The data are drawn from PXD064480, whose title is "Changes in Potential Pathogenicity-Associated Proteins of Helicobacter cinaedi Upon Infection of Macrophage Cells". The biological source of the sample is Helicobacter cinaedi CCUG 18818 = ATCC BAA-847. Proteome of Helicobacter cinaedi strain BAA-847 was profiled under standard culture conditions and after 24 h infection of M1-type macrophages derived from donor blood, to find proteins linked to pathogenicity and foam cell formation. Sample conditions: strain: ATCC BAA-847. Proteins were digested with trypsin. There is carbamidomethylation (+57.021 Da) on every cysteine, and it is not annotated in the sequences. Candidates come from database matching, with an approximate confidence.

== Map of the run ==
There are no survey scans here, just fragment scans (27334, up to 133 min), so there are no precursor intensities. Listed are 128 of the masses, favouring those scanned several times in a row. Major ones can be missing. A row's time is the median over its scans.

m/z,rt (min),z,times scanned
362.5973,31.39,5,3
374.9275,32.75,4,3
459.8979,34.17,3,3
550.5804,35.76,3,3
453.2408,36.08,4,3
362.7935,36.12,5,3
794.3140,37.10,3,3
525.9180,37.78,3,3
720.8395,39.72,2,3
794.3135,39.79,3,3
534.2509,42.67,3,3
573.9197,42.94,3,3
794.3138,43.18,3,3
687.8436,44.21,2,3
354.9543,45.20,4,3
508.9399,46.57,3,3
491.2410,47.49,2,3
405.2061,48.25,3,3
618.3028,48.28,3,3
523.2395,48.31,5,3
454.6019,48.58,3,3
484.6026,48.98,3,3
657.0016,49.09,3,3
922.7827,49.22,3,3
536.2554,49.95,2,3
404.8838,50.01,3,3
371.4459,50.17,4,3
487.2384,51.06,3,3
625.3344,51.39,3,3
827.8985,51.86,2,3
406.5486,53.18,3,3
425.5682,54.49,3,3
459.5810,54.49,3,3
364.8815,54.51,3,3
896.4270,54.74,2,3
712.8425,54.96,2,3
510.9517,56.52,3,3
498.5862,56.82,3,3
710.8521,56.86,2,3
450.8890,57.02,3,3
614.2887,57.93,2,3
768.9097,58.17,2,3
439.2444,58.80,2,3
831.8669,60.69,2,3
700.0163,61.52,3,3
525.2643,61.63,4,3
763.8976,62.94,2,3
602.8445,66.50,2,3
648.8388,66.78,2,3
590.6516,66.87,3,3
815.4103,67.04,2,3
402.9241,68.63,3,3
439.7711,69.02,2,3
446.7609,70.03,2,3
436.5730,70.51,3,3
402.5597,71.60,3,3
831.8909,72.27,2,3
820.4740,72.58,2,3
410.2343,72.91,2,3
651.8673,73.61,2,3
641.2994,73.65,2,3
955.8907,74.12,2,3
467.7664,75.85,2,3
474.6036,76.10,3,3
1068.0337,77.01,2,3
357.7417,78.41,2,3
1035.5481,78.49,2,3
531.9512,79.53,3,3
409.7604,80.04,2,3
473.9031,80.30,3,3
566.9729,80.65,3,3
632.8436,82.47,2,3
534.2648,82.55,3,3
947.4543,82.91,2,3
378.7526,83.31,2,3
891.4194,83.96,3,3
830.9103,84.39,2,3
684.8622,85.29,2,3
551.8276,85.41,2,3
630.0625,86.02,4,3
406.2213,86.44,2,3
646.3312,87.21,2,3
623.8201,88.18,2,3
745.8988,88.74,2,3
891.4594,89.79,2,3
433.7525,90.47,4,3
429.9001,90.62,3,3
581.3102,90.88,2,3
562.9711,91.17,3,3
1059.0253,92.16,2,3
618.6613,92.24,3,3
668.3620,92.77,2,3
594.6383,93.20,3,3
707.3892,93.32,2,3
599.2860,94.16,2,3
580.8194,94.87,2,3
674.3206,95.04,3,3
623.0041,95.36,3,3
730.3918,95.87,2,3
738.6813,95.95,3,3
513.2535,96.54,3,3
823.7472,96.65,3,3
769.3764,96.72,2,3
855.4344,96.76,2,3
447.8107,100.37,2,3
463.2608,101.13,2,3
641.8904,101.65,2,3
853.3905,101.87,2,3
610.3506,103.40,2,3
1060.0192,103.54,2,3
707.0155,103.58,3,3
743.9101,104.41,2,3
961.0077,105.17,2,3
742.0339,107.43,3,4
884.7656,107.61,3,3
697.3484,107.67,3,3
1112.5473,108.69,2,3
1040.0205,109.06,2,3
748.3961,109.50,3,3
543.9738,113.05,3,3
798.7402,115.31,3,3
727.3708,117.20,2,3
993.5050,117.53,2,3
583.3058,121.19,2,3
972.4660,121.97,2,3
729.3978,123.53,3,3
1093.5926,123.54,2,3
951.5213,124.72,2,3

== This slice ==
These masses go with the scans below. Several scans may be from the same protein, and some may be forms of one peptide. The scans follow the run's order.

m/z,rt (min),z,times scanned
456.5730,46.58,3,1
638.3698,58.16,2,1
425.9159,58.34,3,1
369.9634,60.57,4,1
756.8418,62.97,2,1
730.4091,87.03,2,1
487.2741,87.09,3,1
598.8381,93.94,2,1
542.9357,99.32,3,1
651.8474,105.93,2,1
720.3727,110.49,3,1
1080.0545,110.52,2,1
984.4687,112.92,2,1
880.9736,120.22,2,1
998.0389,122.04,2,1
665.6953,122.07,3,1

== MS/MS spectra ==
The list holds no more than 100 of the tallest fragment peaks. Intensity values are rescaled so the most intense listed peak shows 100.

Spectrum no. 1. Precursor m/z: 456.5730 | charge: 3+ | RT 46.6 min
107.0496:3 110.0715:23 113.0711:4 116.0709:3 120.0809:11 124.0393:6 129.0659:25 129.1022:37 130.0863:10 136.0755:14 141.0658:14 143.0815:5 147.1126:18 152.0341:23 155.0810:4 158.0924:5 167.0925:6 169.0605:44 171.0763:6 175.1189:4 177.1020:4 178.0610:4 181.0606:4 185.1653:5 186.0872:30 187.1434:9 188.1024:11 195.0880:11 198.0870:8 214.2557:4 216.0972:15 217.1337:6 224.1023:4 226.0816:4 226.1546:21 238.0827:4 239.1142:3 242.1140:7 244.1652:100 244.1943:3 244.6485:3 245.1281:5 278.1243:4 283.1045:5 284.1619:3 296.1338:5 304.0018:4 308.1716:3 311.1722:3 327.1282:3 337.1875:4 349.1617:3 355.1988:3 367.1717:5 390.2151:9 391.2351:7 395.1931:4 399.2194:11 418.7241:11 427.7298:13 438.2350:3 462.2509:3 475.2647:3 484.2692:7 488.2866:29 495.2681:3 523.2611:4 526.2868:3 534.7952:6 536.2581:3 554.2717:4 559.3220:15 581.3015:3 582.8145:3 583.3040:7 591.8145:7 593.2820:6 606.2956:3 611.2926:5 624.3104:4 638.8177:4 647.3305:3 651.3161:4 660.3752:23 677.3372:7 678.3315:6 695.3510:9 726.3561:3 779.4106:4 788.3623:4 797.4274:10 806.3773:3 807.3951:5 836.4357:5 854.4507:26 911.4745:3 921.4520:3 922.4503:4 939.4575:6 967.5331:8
Top candidate: GQNTLGHTAPFPK
Confidence: confident
Peak labels:
110.0715,imm. H
120.0809,imm. F
129.1022,y1-H2O
130.0863,y1-NH3
147.1126,y1
158.0924,a2
167.0925,int. GH-CO
169.0605,b2-NH3
186.0872,b2
188.1024,int. NT-CO
195.0880,int. GH
198.0870,int. NT-H2O
216.0972,int. NT
217.1337,int. PF-CO
226.1546,y2-H2O
239.1142,int. HT
244.1652,y2
244.6485,y4 2+
245.1281,int. PF
278.1243,int. GHT-H2O
283.1045,b3-NH3
296.1338,int. GHT
308.1716,int. LGH
367.1717,int. GHTA
390.2151,y7-H2O 2+
391.2351,y3
399.2194,y7 2+
418.7241,y8-H2O 2+
427.7298,y8 2+
475.2647,y9-H2O 2+
484.2692,y9 2+
488.2866,y4
526.2868,y10-NH3 2+
534.7952,y10 2+
554.2717,b11-NH3 2+
559.3220,y5
582.8145,y11-H2O 2+
583.3040,y11-NH3 2+
591.8145,y11 2+
647.3305,y12-NH3 2+
660.3752,y6
779.4106,y7-H2O
797.4274,y7
836.4357,y8-H2O
854.4507,y8
967.5331,y9

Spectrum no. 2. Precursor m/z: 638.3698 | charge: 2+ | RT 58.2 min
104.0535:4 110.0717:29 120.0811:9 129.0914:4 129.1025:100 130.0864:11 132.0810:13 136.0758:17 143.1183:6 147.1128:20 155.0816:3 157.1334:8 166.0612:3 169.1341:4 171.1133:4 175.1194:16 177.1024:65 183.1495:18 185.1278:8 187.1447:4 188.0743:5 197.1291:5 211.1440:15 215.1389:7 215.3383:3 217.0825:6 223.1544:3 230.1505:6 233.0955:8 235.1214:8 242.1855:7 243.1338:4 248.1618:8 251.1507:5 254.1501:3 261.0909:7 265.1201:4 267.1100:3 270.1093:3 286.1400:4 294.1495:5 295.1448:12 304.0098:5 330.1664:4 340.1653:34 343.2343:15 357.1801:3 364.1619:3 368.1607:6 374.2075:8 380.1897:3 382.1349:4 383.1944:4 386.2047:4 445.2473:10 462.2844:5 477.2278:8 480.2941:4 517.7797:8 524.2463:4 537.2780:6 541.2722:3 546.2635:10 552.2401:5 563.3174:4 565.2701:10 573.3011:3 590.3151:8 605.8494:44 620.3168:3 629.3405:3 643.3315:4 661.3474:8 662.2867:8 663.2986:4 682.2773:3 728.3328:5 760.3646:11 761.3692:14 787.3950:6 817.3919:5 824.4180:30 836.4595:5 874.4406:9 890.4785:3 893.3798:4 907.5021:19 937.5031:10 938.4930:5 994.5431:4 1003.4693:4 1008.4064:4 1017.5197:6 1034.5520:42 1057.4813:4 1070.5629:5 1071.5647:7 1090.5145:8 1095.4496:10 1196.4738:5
Top candidate: IKPLYALNDTK
Confidence: confident
Peak labels:
129.1025,y1-H2O
130.0864,y1-NH3
136.0758,imm. Y
147.1128,y1
230.1505,y2-H2O
242.1855,b2
248.1618,y2
374.2075,int. PLY
445.2473,int. PLYA
477.2278,y4
517.7797,y9 2+
590.3151,y5
643.3315,y6-H2O
661.3474,y6
824.4180,y7
937.5031,y8
1017.5197,y9-NH3
1034.5520,y9

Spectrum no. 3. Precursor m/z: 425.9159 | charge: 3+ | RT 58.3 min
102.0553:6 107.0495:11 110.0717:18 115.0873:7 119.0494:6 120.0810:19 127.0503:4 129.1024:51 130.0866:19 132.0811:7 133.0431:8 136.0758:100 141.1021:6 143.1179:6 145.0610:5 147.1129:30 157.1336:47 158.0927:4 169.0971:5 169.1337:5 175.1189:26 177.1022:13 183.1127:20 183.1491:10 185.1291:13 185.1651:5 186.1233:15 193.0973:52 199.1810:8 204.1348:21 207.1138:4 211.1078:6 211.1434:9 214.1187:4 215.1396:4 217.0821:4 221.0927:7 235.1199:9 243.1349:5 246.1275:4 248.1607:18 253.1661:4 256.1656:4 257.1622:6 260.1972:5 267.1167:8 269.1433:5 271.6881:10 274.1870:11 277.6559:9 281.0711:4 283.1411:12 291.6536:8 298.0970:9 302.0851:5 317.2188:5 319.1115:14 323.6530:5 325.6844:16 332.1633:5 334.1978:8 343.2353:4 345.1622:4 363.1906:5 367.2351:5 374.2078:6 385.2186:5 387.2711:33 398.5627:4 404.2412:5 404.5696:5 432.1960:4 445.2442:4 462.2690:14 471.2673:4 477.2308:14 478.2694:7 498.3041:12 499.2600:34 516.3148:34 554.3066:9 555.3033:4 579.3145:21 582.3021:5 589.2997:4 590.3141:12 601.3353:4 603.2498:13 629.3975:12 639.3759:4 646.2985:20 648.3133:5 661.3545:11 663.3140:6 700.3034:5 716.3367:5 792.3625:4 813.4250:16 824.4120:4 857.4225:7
The same neutral mass as scan 2, at another charge and at about the same time. Recurring here: that scan's y1, y2, y4, y5, y6 and y7.
Top candidate: IKPLYALNDTK
Confidence: confident
Peak labels:
129.1024,y1-H2O
130.0866,y1-NH3
136.0758,imm. Y
147.1129,y1
248.1607,y2
363.1906,y3
477.2308,y4
590.3141,y5
661.3545,y6
824.4120,y7
Probable co-eluting peptide: IRDNM[Oxidation]LELVR, charge 3, m/z 425.57; its peaks: y1 175.1189, y2 274.1870, b3 385.2186, y3 387.2711, b4 499.2600, y4 516.3148, y5 629.3975, b5 646.2985

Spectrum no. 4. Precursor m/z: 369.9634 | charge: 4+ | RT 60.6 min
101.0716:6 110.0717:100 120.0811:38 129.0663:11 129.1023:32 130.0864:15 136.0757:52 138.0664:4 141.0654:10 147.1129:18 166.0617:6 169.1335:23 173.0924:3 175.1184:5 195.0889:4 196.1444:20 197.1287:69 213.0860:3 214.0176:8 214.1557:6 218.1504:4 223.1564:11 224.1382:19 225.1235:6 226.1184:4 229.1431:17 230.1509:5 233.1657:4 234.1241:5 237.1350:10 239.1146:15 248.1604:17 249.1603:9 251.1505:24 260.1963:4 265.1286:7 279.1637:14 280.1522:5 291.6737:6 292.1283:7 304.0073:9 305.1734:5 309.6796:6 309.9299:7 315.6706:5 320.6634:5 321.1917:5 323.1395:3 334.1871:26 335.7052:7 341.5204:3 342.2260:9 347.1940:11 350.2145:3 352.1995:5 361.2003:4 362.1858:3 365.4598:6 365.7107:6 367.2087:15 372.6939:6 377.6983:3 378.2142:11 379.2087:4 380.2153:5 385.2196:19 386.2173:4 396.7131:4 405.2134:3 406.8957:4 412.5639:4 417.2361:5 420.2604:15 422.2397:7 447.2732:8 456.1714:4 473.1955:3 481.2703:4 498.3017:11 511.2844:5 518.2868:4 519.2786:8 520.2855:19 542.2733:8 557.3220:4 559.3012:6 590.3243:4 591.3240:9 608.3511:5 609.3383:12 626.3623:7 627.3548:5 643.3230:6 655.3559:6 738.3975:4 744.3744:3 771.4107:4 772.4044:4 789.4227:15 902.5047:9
Top candidate: QLPVHLYQIHTK
Confidence: confident
Peak labels:
101.0716,a1
110.0717,imm. H
129.1023,y1-H2O
130.0864,y1-NH3
136.0757,imm. Y
147.1129,y1
169.1335,int. PV-CO
197.1287,int. PV
214.1557,a2
223.1564,int. HL-CO
224.1382,b2-H2O
225.1235,b2-NH3
230.1509,y2-H2O
237.1350,int. VH
239.1146,int. HT
248.1604,y2
251.1505,int. HL
279.1637,b5-H2O 2+
292.1283,int. YQ
305.1734,y5-NH3 2+
309.6796,y10 4+
309.9299,y10 4+ M+1
321.1917,b3-H2O
334.1871,int. PVH
335.7052,b6-H2O 2+
347.1940,y8 3+
350.2145,int. VHL
352.1995,int. IHT
365.4598,precursor-H2O 4+
365.7107,precursor-NH3 4+
367.2087,y3-H2O
379.2087,int. QIH
380.2153,y9 3+
385.2196,y3
405.2134,int. LYQ
412.5639,y10 3+
417.2361,b7-H2O 2+
420.2604,b4-H2O
447.2732,int. LPVH
481.2703,y4-NH3
498.3017,y4
511.2844,y8-H2O 2+
520.2855,y8 2+
542.2733,int. HLYQ
557.3220,b5-H2O
608.3511,y5-H2O
609.3383,y5-NH3
626.3623,y5
771.4107,y6-H2O
772.4044,y6-NH3
789.4227,y6
902.5047,y7

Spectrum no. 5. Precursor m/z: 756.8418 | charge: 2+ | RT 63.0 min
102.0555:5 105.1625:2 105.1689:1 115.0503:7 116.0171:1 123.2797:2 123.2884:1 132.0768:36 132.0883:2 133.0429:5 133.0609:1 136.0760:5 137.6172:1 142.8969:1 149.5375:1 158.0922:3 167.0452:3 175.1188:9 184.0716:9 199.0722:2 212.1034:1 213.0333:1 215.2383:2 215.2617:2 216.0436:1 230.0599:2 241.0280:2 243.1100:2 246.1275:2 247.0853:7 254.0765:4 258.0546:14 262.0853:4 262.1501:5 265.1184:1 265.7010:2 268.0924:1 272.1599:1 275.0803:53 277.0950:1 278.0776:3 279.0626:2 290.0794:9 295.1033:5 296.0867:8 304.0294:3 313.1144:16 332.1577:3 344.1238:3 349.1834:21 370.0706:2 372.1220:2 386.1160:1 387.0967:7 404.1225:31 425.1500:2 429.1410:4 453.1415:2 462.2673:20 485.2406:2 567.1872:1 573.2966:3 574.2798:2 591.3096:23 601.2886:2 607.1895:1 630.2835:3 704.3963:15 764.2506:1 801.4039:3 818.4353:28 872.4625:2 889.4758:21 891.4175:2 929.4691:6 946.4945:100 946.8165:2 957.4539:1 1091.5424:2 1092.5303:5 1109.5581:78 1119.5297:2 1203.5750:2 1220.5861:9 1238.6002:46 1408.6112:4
Top candidate: NCEYGANIEISSR
Confidence: confident
Peak labels:
102.0555,imm. E
133.0429,imm. C(cam)
136.0760,imm. Y
158.0922,y1-NH3
175.1188,y1
243.1100,int. GAN
247.0853,a2
258.0546,b2-NH3
262.0853,int. CE-CO
262.1501,y2
275.0803,b2
290.0794,int. CE
332.1577,y3-NH3
349.1834,y3
386.1160,b3-H2O
387.0967,b3-NH3
404.1225,b3
453.1415,int. CEY
462.2673,y4
567.1872,b4
573.2966,y5-H2O
574.2798,y5-NH3
591.3096,y5
704.3963,y6
801.4039,y7-NH3
818.4353,y7
889.4758,y8
929.4691,y9-NH3
946.4945,y9
1091.5424,y10-H2O
1092.5303,y10-NH3
1109.5581,y10
1220.5861,y11-H2O
1238.6002,y11

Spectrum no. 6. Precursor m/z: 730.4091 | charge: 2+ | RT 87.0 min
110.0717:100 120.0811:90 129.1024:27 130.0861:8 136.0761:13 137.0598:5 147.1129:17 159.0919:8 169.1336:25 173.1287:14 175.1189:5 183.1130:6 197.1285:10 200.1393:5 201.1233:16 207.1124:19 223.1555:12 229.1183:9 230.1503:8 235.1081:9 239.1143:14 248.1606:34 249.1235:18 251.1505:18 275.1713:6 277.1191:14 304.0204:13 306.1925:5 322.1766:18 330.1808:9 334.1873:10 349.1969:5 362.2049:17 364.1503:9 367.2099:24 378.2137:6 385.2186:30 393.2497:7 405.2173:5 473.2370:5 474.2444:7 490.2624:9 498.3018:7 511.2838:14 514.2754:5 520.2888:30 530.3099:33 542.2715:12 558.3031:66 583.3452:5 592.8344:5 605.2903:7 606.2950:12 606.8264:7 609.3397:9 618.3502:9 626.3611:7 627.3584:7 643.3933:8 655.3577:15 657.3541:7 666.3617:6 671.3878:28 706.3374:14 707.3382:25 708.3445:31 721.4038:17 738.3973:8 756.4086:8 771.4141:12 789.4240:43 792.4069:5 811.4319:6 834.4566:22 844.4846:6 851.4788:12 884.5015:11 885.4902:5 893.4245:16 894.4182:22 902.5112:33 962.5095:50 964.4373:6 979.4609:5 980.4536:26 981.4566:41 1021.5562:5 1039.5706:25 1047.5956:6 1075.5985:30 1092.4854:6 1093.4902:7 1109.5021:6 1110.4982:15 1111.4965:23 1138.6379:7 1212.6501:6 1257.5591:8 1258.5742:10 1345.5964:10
Relative to scan 4, the neutral mass is about 17.02 Da lighter. The peaks in common include that scan's y1, y2, y3, y4, y5, y6, y7 and y8 2+.
Top candidate: [Gln->pyro-Glu]-QLPVHLYQIHTK
Confidence: confident
Peak labels:
110.0717,imm. H
129.1024,y1-H2O
130.0861,y1-NH3
136.0761,imm. Y
147.1129,y1
197.1285,a2
207.1124,b2-H2O
223.1555,int. HL-CO
230.1503,y2-H2O
239.1143,int. HT
248.1606,y2
251.1505,int. HL
322.1766,b3
334.1873,int. PVH
367.2099,y3-H2O
385.2186,y3
498.3018,y4
511.2838,y8-H2O 2+
520.2888,y8 2+
530.3099,a5
542.2715,int. HLYQ
558.3031,b5
606.8264,b10 2+
609.3397,y5-NH3
618.3502,y10 2+
626.3611,y5
643.3933,a6
657.3541,b11 2+
671.3878,b6
721.4038,precursor-H2O 2+
738.3973,int. PVHLYQ
771.4141,y6-H2O
789.4240,y6
834.4566,b7
884.5015,y7-H2O
885.4902,y7-NH3
902.5112,y7
962.5095,b8
1021.5562,y8-H2O
1039.5706,y8
1047.5956,a9
1075.5985,b9
1138.6379,y9
1212.6501,b10

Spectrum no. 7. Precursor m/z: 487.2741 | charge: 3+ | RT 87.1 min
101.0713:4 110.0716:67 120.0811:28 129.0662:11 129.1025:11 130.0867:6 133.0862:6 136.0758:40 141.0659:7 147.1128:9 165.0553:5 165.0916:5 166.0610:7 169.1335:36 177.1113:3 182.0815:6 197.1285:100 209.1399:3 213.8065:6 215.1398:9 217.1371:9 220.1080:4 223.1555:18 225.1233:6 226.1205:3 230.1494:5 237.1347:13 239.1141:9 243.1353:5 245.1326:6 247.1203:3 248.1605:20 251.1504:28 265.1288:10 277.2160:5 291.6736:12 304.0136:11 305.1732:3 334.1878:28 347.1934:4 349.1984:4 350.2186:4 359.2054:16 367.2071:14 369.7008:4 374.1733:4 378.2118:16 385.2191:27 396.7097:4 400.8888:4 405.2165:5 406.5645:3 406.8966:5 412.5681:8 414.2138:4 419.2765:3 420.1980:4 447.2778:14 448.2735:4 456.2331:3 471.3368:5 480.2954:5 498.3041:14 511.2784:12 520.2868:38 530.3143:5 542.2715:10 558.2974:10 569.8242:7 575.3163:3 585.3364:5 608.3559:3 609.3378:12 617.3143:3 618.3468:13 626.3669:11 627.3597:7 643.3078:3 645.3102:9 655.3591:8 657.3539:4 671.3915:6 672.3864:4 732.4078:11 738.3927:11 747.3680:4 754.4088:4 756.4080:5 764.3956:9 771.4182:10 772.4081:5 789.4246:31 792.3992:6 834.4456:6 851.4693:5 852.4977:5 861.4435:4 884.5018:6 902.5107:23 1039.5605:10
The same neutral mass as scan 6, in a different charge state and at about the same time. Shared peaks include that scan's y3, y4, y5, y6, y7, y8, y8 2+ and y10 2+.
Top candidate: [Gln->pyro-Glu]-QLPVHLYQIHTK
Confidence: confident
Peak labels:
101.0713,imm. Q
110.0716,imm. H
129.1025,y1-H2O
130.0867,y1-NH3
136.0758,imm. Y
147.1128,y1
197.1285,a2
209.1399,int. VH-CO
223.1555,int. HL-CO
225.1233,b2
230.1494,y2-H2O
237.1347,int. VH
239.1141,int. HT
248.1605,y2
251.1504,int. HL
305.1732,y5-NH3 2+
334.1878,int. PVH
350.2186,int. VHL
367.2071,y3-H2O
385.2191,y3
405.2165,int. LYQ
412.5681,y10 3+
414.2138,int. HLY
480.2954,y4-H2O
498.3041,y4
511.2784,y8-H2O 2+
520.2868,y8 2+
542.2715,int. HLYQ
558.2974,b5
569.8242,y9 2+
608.3559,y5-H2O
609.3378,y5-NH3
618.3468,y10 2+
626.3669,y5
657.3539,b11 2+
671.3915,b6
738.3927,int. PVHLYQ
771.4182,y6-H2O
772.4081,y6-NH3
789.4246,y6
834.4456,b7
884.5018,y7-H2O
902.5107,y7
1039.5605,y8

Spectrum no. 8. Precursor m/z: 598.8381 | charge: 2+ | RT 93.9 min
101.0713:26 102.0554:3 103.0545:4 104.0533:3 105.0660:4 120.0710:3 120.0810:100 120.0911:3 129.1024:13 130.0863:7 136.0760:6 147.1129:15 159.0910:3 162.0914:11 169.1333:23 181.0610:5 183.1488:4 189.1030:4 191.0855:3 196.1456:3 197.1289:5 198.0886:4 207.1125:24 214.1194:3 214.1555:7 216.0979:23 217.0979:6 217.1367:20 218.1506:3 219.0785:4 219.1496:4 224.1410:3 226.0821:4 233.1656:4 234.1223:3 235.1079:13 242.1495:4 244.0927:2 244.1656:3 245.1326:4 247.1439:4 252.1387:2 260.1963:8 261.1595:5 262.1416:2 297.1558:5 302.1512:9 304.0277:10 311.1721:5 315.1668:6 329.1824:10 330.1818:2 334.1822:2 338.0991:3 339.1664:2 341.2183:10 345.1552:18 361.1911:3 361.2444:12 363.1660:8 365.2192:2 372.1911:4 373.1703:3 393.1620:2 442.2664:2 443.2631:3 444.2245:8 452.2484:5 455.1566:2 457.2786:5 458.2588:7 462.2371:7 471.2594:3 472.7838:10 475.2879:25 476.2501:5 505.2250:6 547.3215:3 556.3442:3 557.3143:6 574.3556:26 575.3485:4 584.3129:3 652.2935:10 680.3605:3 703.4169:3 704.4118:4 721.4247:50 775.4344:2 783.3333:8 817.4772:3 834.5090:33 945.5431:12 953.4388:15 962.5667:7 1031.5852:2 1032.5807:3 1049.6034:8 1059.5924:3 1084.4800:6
Top candidate: FSQLFVNTLK
Confidence: confident
Peak labels:
101.0713,imm. Q
120.0810,imm. F
129.1024,y1-H2O
130.0863,y1-NH3
147.1129,y1
198.0886,int. SQ-H2O
207.1125,a2
214.1194,int. VN
214.1555,int. QL-CO
216.0979,int. SQ
217.0979,b2-H2O
219.1496,int. FV-CO
233.1656,int. LF-CO
235.1079,b2
242.1495,int. QL
247.1439,int. FV
260.1963,y2
261.1595,int. LF
297.1558,int. VNT-H2O
311.1721,int. SQL-H2O
315.1668,int. VNT
329.1824,int. SQL
345.1552,b3-H2O
361.2444,y3
363.1660,b3
457.2786,y4-H2O
458.2588,y4-NH3
462.2371,int. FVNT
472.7838,y8-H2O 2+
475.2879,y4
476.2501,b4
556.3442,y5-H2O
574.3556,y5
703.4169,y6-H2O
721.4247,y6
817.4772,y7-NH3
834.5090,y7
945.5431,y8-NH3
962.5667,y8
1031.5852,y9-H2O
1032.5807,y9-NH3
1049.6034,y9
Probable co-eluting peptide: IMGLMFNEDK, charge 2, m/z 599.29; its peaks: b2 245.1326, y2 262.1416, b3 302.1512, y4 505.2250, y5 652.2935, y6 783.3333, y8 953.4388, y9 1084.4800

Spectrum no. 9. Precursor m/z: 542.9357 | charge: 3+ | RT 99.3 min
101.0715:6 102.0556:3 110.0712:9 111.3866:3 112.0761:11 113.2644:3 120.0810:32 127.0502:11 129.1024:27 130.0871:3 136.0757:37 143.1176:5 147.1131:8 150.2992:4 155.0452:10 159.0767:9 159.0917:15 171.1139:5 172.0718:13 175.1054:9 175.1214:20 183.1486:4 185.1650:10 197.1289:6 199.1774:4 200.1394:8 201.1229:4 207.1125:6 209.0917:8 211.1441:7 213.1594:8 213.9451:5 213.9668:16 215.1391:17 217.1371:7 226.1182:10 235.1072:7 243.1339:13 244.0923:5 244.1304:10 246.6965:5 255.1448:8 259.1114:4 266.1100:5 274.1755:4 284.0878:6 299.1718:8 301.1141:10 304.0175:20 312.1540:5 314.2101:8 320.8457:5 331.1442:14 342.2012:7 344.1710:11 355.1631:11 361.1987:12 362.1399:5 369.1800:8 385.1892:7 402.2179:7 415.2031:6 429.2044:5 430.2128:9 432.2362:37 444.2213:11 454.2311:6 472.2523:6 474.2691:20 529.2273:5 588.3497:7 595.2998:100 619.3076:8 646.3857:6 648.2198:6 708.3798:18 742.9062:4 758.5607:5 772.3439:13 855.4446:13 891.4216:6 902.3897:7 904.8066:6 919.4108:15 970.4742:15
Top candidate: GNEIDKDFIYAWR
Confidence: confident
Peak labels:
102.0556,imm. E
120.0810,imm. F
136.0757,imm. Y
155.0452,b2-NH3
159.0917,imm. W
172.0718,b2
175.1214,y1
207.1125,int. YA-CO
215.1391,int. EI-CO
235.1072,int. YA
243.1339,int. EI
244.0923,int. NE
244.1304,int. DK
284.0878,b3-NH3
301.1141,b3
344.1710,y2-NH3
361.1987,y2
415.2031,y3-NH3
432.2362,y3
529.2273,b5
595.2998,y4
708.3798,y5
772.3439,b7
855.4446,y6
891.4216,a8
902.3897,b8-NH3
919.4108,b8
970.4742,y7

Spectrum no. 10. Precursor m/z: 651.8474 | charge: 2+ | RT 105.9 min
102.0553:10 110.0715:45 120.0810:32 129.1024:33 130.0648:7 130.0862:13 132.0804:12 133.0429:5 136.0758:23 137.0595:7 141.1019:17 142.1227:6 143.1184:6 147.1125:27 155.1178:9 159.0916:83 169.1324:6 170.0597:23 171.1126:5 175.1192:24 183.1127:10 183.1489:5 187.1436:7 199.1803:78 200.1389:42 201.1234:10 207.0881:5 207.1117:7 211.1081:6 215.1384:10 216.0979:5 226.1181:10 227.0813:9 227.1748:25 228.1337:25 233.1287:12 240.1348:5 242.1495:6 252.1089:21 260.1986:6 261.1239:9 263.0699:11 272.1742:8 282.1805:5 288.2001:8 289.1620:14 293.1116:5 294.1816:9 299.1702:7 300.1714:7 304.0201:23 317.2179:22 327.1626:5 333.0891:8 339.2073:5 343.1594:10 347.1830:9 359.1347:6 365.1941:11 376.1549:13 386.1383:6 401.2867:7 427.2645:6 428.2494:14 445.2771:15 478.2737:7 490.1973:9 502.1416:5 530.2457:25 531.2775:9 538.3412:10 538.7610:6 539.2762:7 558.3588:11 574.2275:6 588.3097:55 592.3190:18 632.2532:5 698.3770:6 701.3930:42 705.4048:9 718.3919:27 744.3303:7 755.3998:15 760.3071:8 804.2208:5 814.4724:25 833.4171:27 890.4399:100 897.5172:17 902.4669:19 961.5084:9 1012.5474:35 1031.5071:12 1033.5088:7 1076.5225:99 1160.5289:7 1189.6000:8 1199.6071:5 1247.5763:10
Top candidate: ILWGDCLQGLK
Confidence: confident
Peak labels:
129.1024,y1-H2O
130.0862,y1-NH3
133.0429,imm. C(cam)
147.1125,y1
159.0916,imm. W
199.1803,a2
227.1748,b2
260.1986,y2
299.1702,int. LQG
317.2179,y3
359.1347,int. WGD
427.2645,y4-H2O
428.2494,y4-NH3
445.2771,y4
530.2457,y9-NH3 2+
538.7610,y9 2+
558.3588,y5
718.3919,y6
833.4171,y7
890.4399,y8
1076.5225,y9
1189.6000,y10
Probable co-eluting peptide: HNLLNLSEEFGCHLIR, charge 3, m/z 651.33; its peaks: y1 175.1192, b2 252.1089, y2 288.2001, b3 365.1941, y3 401.2867, b4 478.2737, y4 538.3412, b5 592.3190, y5 698.3770, b6 705.4048, y6 755.3998, y7 902.4669, y8 1031.5071, y10 1247.5763

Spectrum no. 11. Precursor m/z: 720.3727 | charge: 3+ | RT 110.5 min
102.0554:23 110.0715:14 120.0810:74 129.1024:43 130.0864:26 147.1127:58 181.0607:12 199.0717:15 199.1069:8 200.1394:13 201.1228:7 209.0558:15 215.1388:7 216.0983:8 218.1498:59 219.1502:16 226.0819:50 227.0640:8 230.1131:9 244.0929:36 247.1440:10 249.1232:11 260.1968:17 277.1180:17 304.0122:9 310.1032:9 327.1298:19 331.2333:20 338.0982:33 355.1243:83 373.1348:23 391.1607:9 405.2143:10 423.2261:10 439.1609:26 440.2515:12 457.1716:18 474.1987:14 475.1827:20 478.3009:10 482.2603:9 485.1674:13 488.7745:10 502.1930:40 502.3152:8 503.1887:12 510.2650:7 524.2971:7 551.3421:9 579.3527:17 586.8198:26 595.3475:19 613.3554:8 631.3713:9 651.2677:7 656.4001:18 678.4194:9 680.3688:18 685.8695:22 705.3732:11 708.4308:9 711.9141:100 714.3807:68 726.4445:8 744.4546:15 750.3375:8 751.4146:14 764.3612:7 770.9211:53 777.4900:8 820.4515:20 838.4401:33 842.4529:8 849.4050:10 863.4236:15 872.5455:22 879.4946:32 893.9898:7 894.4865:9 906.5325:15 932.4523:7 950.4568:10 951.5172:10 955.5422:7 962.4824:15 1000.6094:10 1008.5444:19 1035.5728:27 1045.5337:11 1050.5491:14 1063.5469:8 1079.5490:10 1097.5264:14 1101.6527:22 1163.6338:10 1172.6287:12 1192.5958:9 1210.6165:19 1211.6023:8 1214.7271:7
Top candidate: ENEFVLGPTHEEVVTFIAK
Confidence: confident
Peak labels:
102.0554,a1
110.0715,imm. H
120.0810,imm. F
129.1024,y1-H2O
130.0864,y1-NH3
147.1127,y1
199.1069,int. PT
200.1394,y2-H2O
201.1228,y2-NH3
216.0983,a2
218.1498,y2
219.1502,int. FV-CO
226.0819,b2-H2O
227.0640,b2-NH3
244.0929,b2
247.1440,int. FV
249.1232,int. TF
277.1180,int. EF
331.2333,y3
355.1243,b3-H2O
373.1348,b3
391.1607,int. NEF
478.3009,y4
502.1930,b4-H2O
579.3527,y5
586.8198,y10 2+
678.4194,y6
685.8695,y12 2+
705.3732,y13-H2O 2+
714.3807,y13 2+
770.9211,y14 2+
777.4900,y7
820.4515,y15 2+
893.9898,y16 2+
894.4865,y16 2+ M+1
906.5325,y8
962.4824,b17-H2O 2+
1035.5728,y9
1172.6287,y10
Probable co-eluting peptide: EPITQKLEELLK, charge 2, m/z 720.92; its peaks: y2 260.1968, y6 744.4546, y7 872.5455, y8 1000.6094, y9 1101.6527

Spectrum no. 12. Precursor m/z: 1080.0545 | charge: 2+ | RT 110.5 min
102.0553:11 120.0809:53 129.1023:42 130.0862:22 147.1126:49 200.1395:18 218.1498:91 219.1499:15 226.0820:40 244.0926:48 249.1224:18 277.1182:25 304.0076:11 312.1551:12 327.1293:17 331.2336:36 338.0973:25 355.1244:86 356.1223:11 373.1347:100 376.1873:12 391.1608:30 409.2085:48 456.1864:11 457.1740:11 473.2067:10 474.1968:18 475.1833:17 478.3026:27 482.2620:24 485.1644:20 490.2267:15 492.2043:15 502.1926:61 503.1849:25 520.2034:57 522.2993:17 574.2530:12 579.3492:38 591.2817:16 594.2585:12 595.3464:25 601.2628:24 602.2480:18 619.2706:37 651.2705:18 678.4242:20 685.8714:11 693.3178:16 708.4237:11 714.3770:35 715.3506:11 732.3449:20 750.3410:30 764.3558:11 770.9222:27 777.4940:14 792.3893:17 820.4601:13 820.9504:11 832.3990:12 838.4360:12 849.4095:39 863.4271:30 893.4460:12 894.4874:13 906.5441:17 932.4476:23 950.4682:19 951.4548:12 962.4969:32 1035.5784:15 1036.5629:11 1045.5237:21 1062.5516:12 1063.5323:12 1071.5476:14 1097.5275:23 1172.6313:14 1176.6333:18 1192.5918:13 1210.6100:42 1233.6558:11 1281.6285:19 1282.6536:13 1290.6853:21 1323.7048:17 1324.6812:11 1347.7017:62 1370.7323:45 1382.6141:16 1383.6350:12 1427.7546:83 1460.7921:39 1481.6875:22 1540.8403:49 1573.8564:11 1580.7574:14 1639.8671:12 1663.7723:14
Same neutral mass as scan 11, at another charge and at about the same time. Recurring here: that scan's y6, y7, y9, y10, y12 2+, y13 2+, y14 2+ and y15 2+.
Top candidate: ENEFVLGPTHEEVVTFIAK
Confidence: confident
Peak labels:
102.0553,a1
120.0809,imm. F
129.1023,y1-H2O
130.0862,y1-NH3
147.1126,y1
200.1395,y2-H2O
218.1498,y2
226.0820,b2-H2O
244.0926,b2
249.1224,int. TF
277.1182,int. EF
331.2336,y3
355.1244,b3-H2O
373.1347,b3
376.1873,int. EFV
391.1608,int. NEF
478.3026,y4
490.2267,int. NEFV
502.1926,b4-H2O
520.2034,b4
579.3492,y5
601.2628,b5-H2O
602.2480,b5-NH3
619.2706,b5
678.4242,y6
685.8714,y12 2+
693.3178,int. PTHEEV
714.3770,y13 2+
770.9222,y14 2+
777.4940,y7
820.4601,y15 2+
832.3990,b15-H2O 2+
1035.5784,y9
1071.5476,precursor-NH3 2+
1172.6313,y10
1370.7323,y12
1382.6141,b12
1427.7546,y13
1481.6875,b13
1540.8403,y14
1580.7574,b14

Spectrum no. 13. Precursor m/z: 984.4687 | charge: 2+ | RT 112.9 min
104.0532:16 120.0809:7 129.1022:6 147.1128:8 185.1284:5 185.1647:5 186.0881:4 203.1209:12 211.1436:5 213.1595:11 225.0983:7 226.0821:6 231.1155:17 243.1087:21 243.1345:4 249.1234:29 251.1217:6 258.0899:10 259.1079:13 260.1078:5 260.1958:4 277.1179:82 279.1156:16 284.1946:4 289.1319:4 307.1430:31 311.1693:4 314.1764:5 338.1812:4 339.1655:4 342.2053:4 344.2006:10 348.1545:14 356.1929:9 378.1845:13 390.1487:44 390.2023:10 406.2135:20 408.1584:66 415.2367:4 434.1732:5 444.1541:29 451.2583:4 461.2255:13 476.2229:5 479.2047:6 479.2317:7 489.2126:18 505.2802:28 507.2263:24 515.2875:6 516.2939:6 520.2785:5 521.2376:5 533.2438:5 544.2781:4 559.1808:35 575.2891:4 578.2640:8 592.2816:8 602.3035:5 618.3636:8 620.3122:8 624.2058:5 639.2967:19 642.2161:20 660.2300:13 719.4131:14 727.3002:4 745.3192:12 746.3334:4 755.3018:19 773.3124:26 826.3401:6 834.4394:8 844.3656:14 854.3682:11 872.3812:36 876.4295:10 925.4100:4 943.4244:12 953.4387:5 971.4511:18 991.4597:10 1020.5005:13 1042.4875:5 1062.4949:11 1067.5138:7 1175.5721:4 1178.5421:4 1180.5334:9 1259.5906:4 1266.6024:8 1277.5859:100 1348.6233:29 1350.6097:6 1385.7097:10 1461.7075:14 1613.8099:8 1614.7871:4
Top candidate: EFMVLAPCGEDTIVVCK
Confidence: confident
Peak labels:
104.0532,imm. M
120.0809,imm. F
129.1022,y1-H2O
147.1128,y1
185.1284,int. LA
185.1647,int. VL-CO
203.1209,int. MV-CO
213.1595,int. VL
231.1155,int. MV
249.1234,a2
251.1217,int. FM-CO
258.0899,int. PC
259.1079,b2-H2O
260.1078,int. VC
277.1179,b2
279.1156,int. FM
284.1946,int. VLA
289.1319,y2-H2O
307.1430,y2
344.2006,int. MVL
378.1845,int. FMV
390.1487,b3-H2O
406.2135,y3
408.1584,b3
415.2367,int. MVLA
444.1541,int. PCGE
479.2317,a4
489.2126,b4-H2O
505.2802,y4
507.2263,b4
559.1808,int. PCGED
602.3035,b5-H2O
618.3636,y5
620.3122,b5
639.2967,y11 2+
660.2300,int. PCGEDT
719.4131,y6
834.4394,y7
1020.5005,y9
1180.5334,y10
1277.5859,y11
1348.6233,y12
1461.7075,y13

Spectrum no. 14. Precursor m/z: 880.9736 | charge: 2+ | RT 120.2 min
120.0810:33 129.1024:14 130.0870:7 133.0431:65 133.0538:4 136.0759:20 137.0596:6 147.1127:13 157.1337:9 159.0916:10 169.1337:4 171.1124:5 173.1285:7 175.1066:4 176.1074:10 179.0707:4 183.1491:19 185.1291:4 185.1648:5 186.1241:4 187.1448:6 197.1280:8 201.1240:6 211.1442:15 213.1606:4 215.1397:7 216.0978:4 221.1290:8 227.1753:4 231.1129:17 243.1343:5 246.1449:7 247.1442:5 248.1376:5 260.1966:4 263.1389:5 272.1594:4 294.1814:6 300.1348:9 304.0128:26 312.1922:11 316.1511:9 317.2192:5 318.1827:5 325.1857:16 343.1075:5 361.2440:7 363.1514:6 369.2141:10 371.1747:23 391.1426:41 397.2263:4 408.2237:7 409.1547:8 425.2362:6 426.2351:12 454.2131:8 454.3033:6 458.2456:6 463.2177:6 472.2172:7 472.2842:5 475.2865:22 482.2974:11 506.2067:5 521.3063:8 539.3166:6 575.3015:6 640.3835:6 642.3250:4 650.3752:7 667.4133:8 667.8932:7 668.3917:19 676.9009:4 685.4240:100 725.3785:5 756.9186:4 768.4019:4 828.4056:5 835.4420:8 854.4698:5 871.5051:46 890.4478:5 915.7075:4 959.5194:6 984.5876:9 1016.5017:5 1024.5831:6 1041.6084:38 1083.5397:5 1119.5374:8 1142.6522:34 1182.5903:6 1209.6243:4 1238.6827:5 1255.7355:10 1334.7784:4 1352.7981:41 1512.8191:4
Top candidate: unidentified

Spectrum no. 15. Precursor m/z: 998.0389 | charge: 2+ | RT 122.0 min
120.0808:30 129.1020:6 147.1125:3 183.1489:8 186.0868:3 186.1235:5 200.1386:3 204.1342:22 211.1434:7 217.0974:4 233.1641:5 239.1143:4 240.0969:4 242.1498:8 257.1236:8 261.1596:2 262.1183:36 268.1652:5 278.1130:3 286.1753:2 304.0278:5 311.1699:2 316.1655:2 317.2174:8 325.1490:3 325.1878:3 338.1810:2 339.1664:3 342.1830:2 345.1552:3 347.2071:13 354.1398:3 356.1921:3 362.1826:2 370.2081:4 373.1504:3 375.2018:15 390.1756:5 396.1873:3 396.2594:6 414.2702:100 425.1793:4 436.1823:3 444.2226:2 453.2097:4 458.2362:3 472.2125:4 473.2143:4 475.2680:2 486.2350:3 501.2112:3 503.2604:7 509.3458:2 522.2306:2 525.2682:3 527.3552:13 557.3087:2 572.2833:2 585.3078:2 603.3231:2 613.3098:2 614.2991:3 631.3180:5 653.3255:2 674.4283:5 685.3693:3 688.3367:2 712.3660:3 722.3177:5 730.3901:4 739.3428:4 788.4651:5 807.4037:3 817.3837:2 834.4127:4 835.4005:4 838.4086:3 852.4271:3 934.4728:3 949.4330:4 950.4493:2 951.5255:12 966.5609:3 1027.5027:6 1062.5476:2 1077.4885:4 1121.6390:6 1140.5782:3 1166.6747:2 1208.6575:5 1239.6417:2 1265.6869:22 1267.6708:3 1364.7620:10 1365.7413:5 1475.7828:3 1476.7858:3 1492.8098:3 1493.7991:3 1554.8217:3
Top candidate: GGFIQQVGSGIYNFLPLGK
Confidence: confident
Peak labels:
120.0808,imm. F
129.1020,y1-H2O
147.1125,y1
183.1489,int. LP-CO
186.1235,y2-H2O
204.1342,y2
211.1434,int. LP
233.1641,int. FI-CO
242.1498,int. IQ
257.1236,int. QQ
261.1596,int. FI
262.1183,b3
268.1652,int. PLG
278.1130,int. YN
317.2174,y3
347.2071,a4
356.1921,int. QQV
370.2081,int. IQQ
375.2018,b4
396.2594,y4-H2O
414.2702,y4
425.1793,int. YNF
475.2680,a5
486.2350,b5-NH3
503.2604,b5
527.3552,y5
603.3231,a6
613.3098,b6-H2O
631.3180,b6
674.4283,y6
730.3901,b7
788.4651,y7
951.5255,y8
1121.6390,y10
1208.6575,y11
1265.6869,y12
1364.7620,y13
1475.7828,y14-NH3
1476.7858,y14-NH3 M+1
1492.8098,y14

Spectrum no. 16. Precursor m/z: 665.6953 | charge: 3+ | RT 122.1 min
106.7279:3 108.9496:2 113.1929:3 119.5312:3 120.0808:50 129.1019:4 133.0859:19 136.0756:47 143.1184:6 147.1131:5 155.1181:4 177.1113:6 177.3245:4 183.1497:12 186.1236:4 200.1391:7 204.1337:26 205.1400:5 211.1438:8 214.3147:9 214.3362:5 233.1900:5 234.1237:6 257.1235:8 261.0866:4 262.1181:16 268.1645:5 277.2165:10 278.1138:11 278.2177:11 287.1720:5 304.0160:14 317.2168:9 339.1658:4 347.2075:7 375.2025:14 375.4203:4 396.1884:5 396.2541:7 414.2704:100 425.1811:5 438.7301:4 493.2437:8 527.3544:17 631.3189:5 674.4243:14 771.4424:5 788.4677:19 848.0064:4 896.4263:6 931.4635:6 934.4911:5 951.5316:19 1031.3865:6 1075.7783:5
The same neutral mass as scan 15, in a different charge state and at about the same time. Recurring here: that scan's y1, y2, y3, y4, y5, y6, y7 and y8.
Top candidate: GGFIQQVGSGIYNFLPLGK
Confidence: confident
Peak labels:
120.0808,imm. F
129.1019,y1-H2O
136.0756,imm. Y
147.1131,y1
183.1497,int. LP-CO
186.1236,y2-H2O
204.1337,y2
211.1438,int. LP
234.1237,a3
257.1235,int. QQ
262.1181,b3
268.1645,int. PLG
278.1138,int. YN
317.2168,y3
347.2075,a4
375.2025,b4
414.2704,y4
425.1811,int. YNF
527.3544,y5
631.3189,b6
674.4243,y6
771.4424,y7-NH3
788.4677,y7
931.4635,b10
951.5316,y8

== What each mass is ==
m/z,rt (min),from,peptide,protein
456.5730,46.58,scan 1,GQNTLGHTAPFPK,bslI
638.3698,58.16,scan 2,IKPLYALNDTK,bslI
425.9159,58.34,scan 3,IKPLYALNDTK,bslI
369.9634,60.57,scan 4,QLPVHLYQIHTK,proS
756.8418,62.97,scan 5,NCEYGANIEISSR,proS
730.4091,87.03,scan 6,[Gln->pyro-Glu]-QLPVHLYQIHTK,proS
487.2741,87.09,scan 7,[Gln->pyro-Glu]-QLPVHLYQIHTK,proS
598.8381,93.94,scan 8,FSQLFVNTLK,proS
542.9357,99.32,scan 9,GNEIDKDFIYAWR,bslI
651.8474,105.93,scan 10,ILWGDCLQGLK,bslI
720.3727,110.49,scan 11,ENEFVLGPTHEEVVTFIAK,proS
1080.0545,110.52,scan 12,ENEFVLGPTHEEVVTFIAK,proS
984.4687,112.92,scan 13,EFMVLAPCGEDTIVVCK,proS
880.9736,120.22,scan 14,not assigned,-
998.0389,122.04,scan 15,GGFIQQVGSGIYNFLPLGK,proS
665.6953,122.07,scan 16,GGFIQQVGSGIYNFLPLGK,proS

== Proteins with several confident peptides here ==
- Scans 1, 2, 3, 9 and 10: 4 peptides of Methyltransferase (bslI, A0AAI8MQB4). These scans cover residues 45-55, 95-105, 304-316 and 332-344 of its 409 residues.
- Scans 4, 5, 6, 7, 8, 11, 12, 13, 15 and 16: 6 peptides of Proline--tRNA ligase (proS, A0AAI8MNU5). These scans cover residues 3-12, 29-47, 101-119, 127-138 and 209-238 of its 593 residues.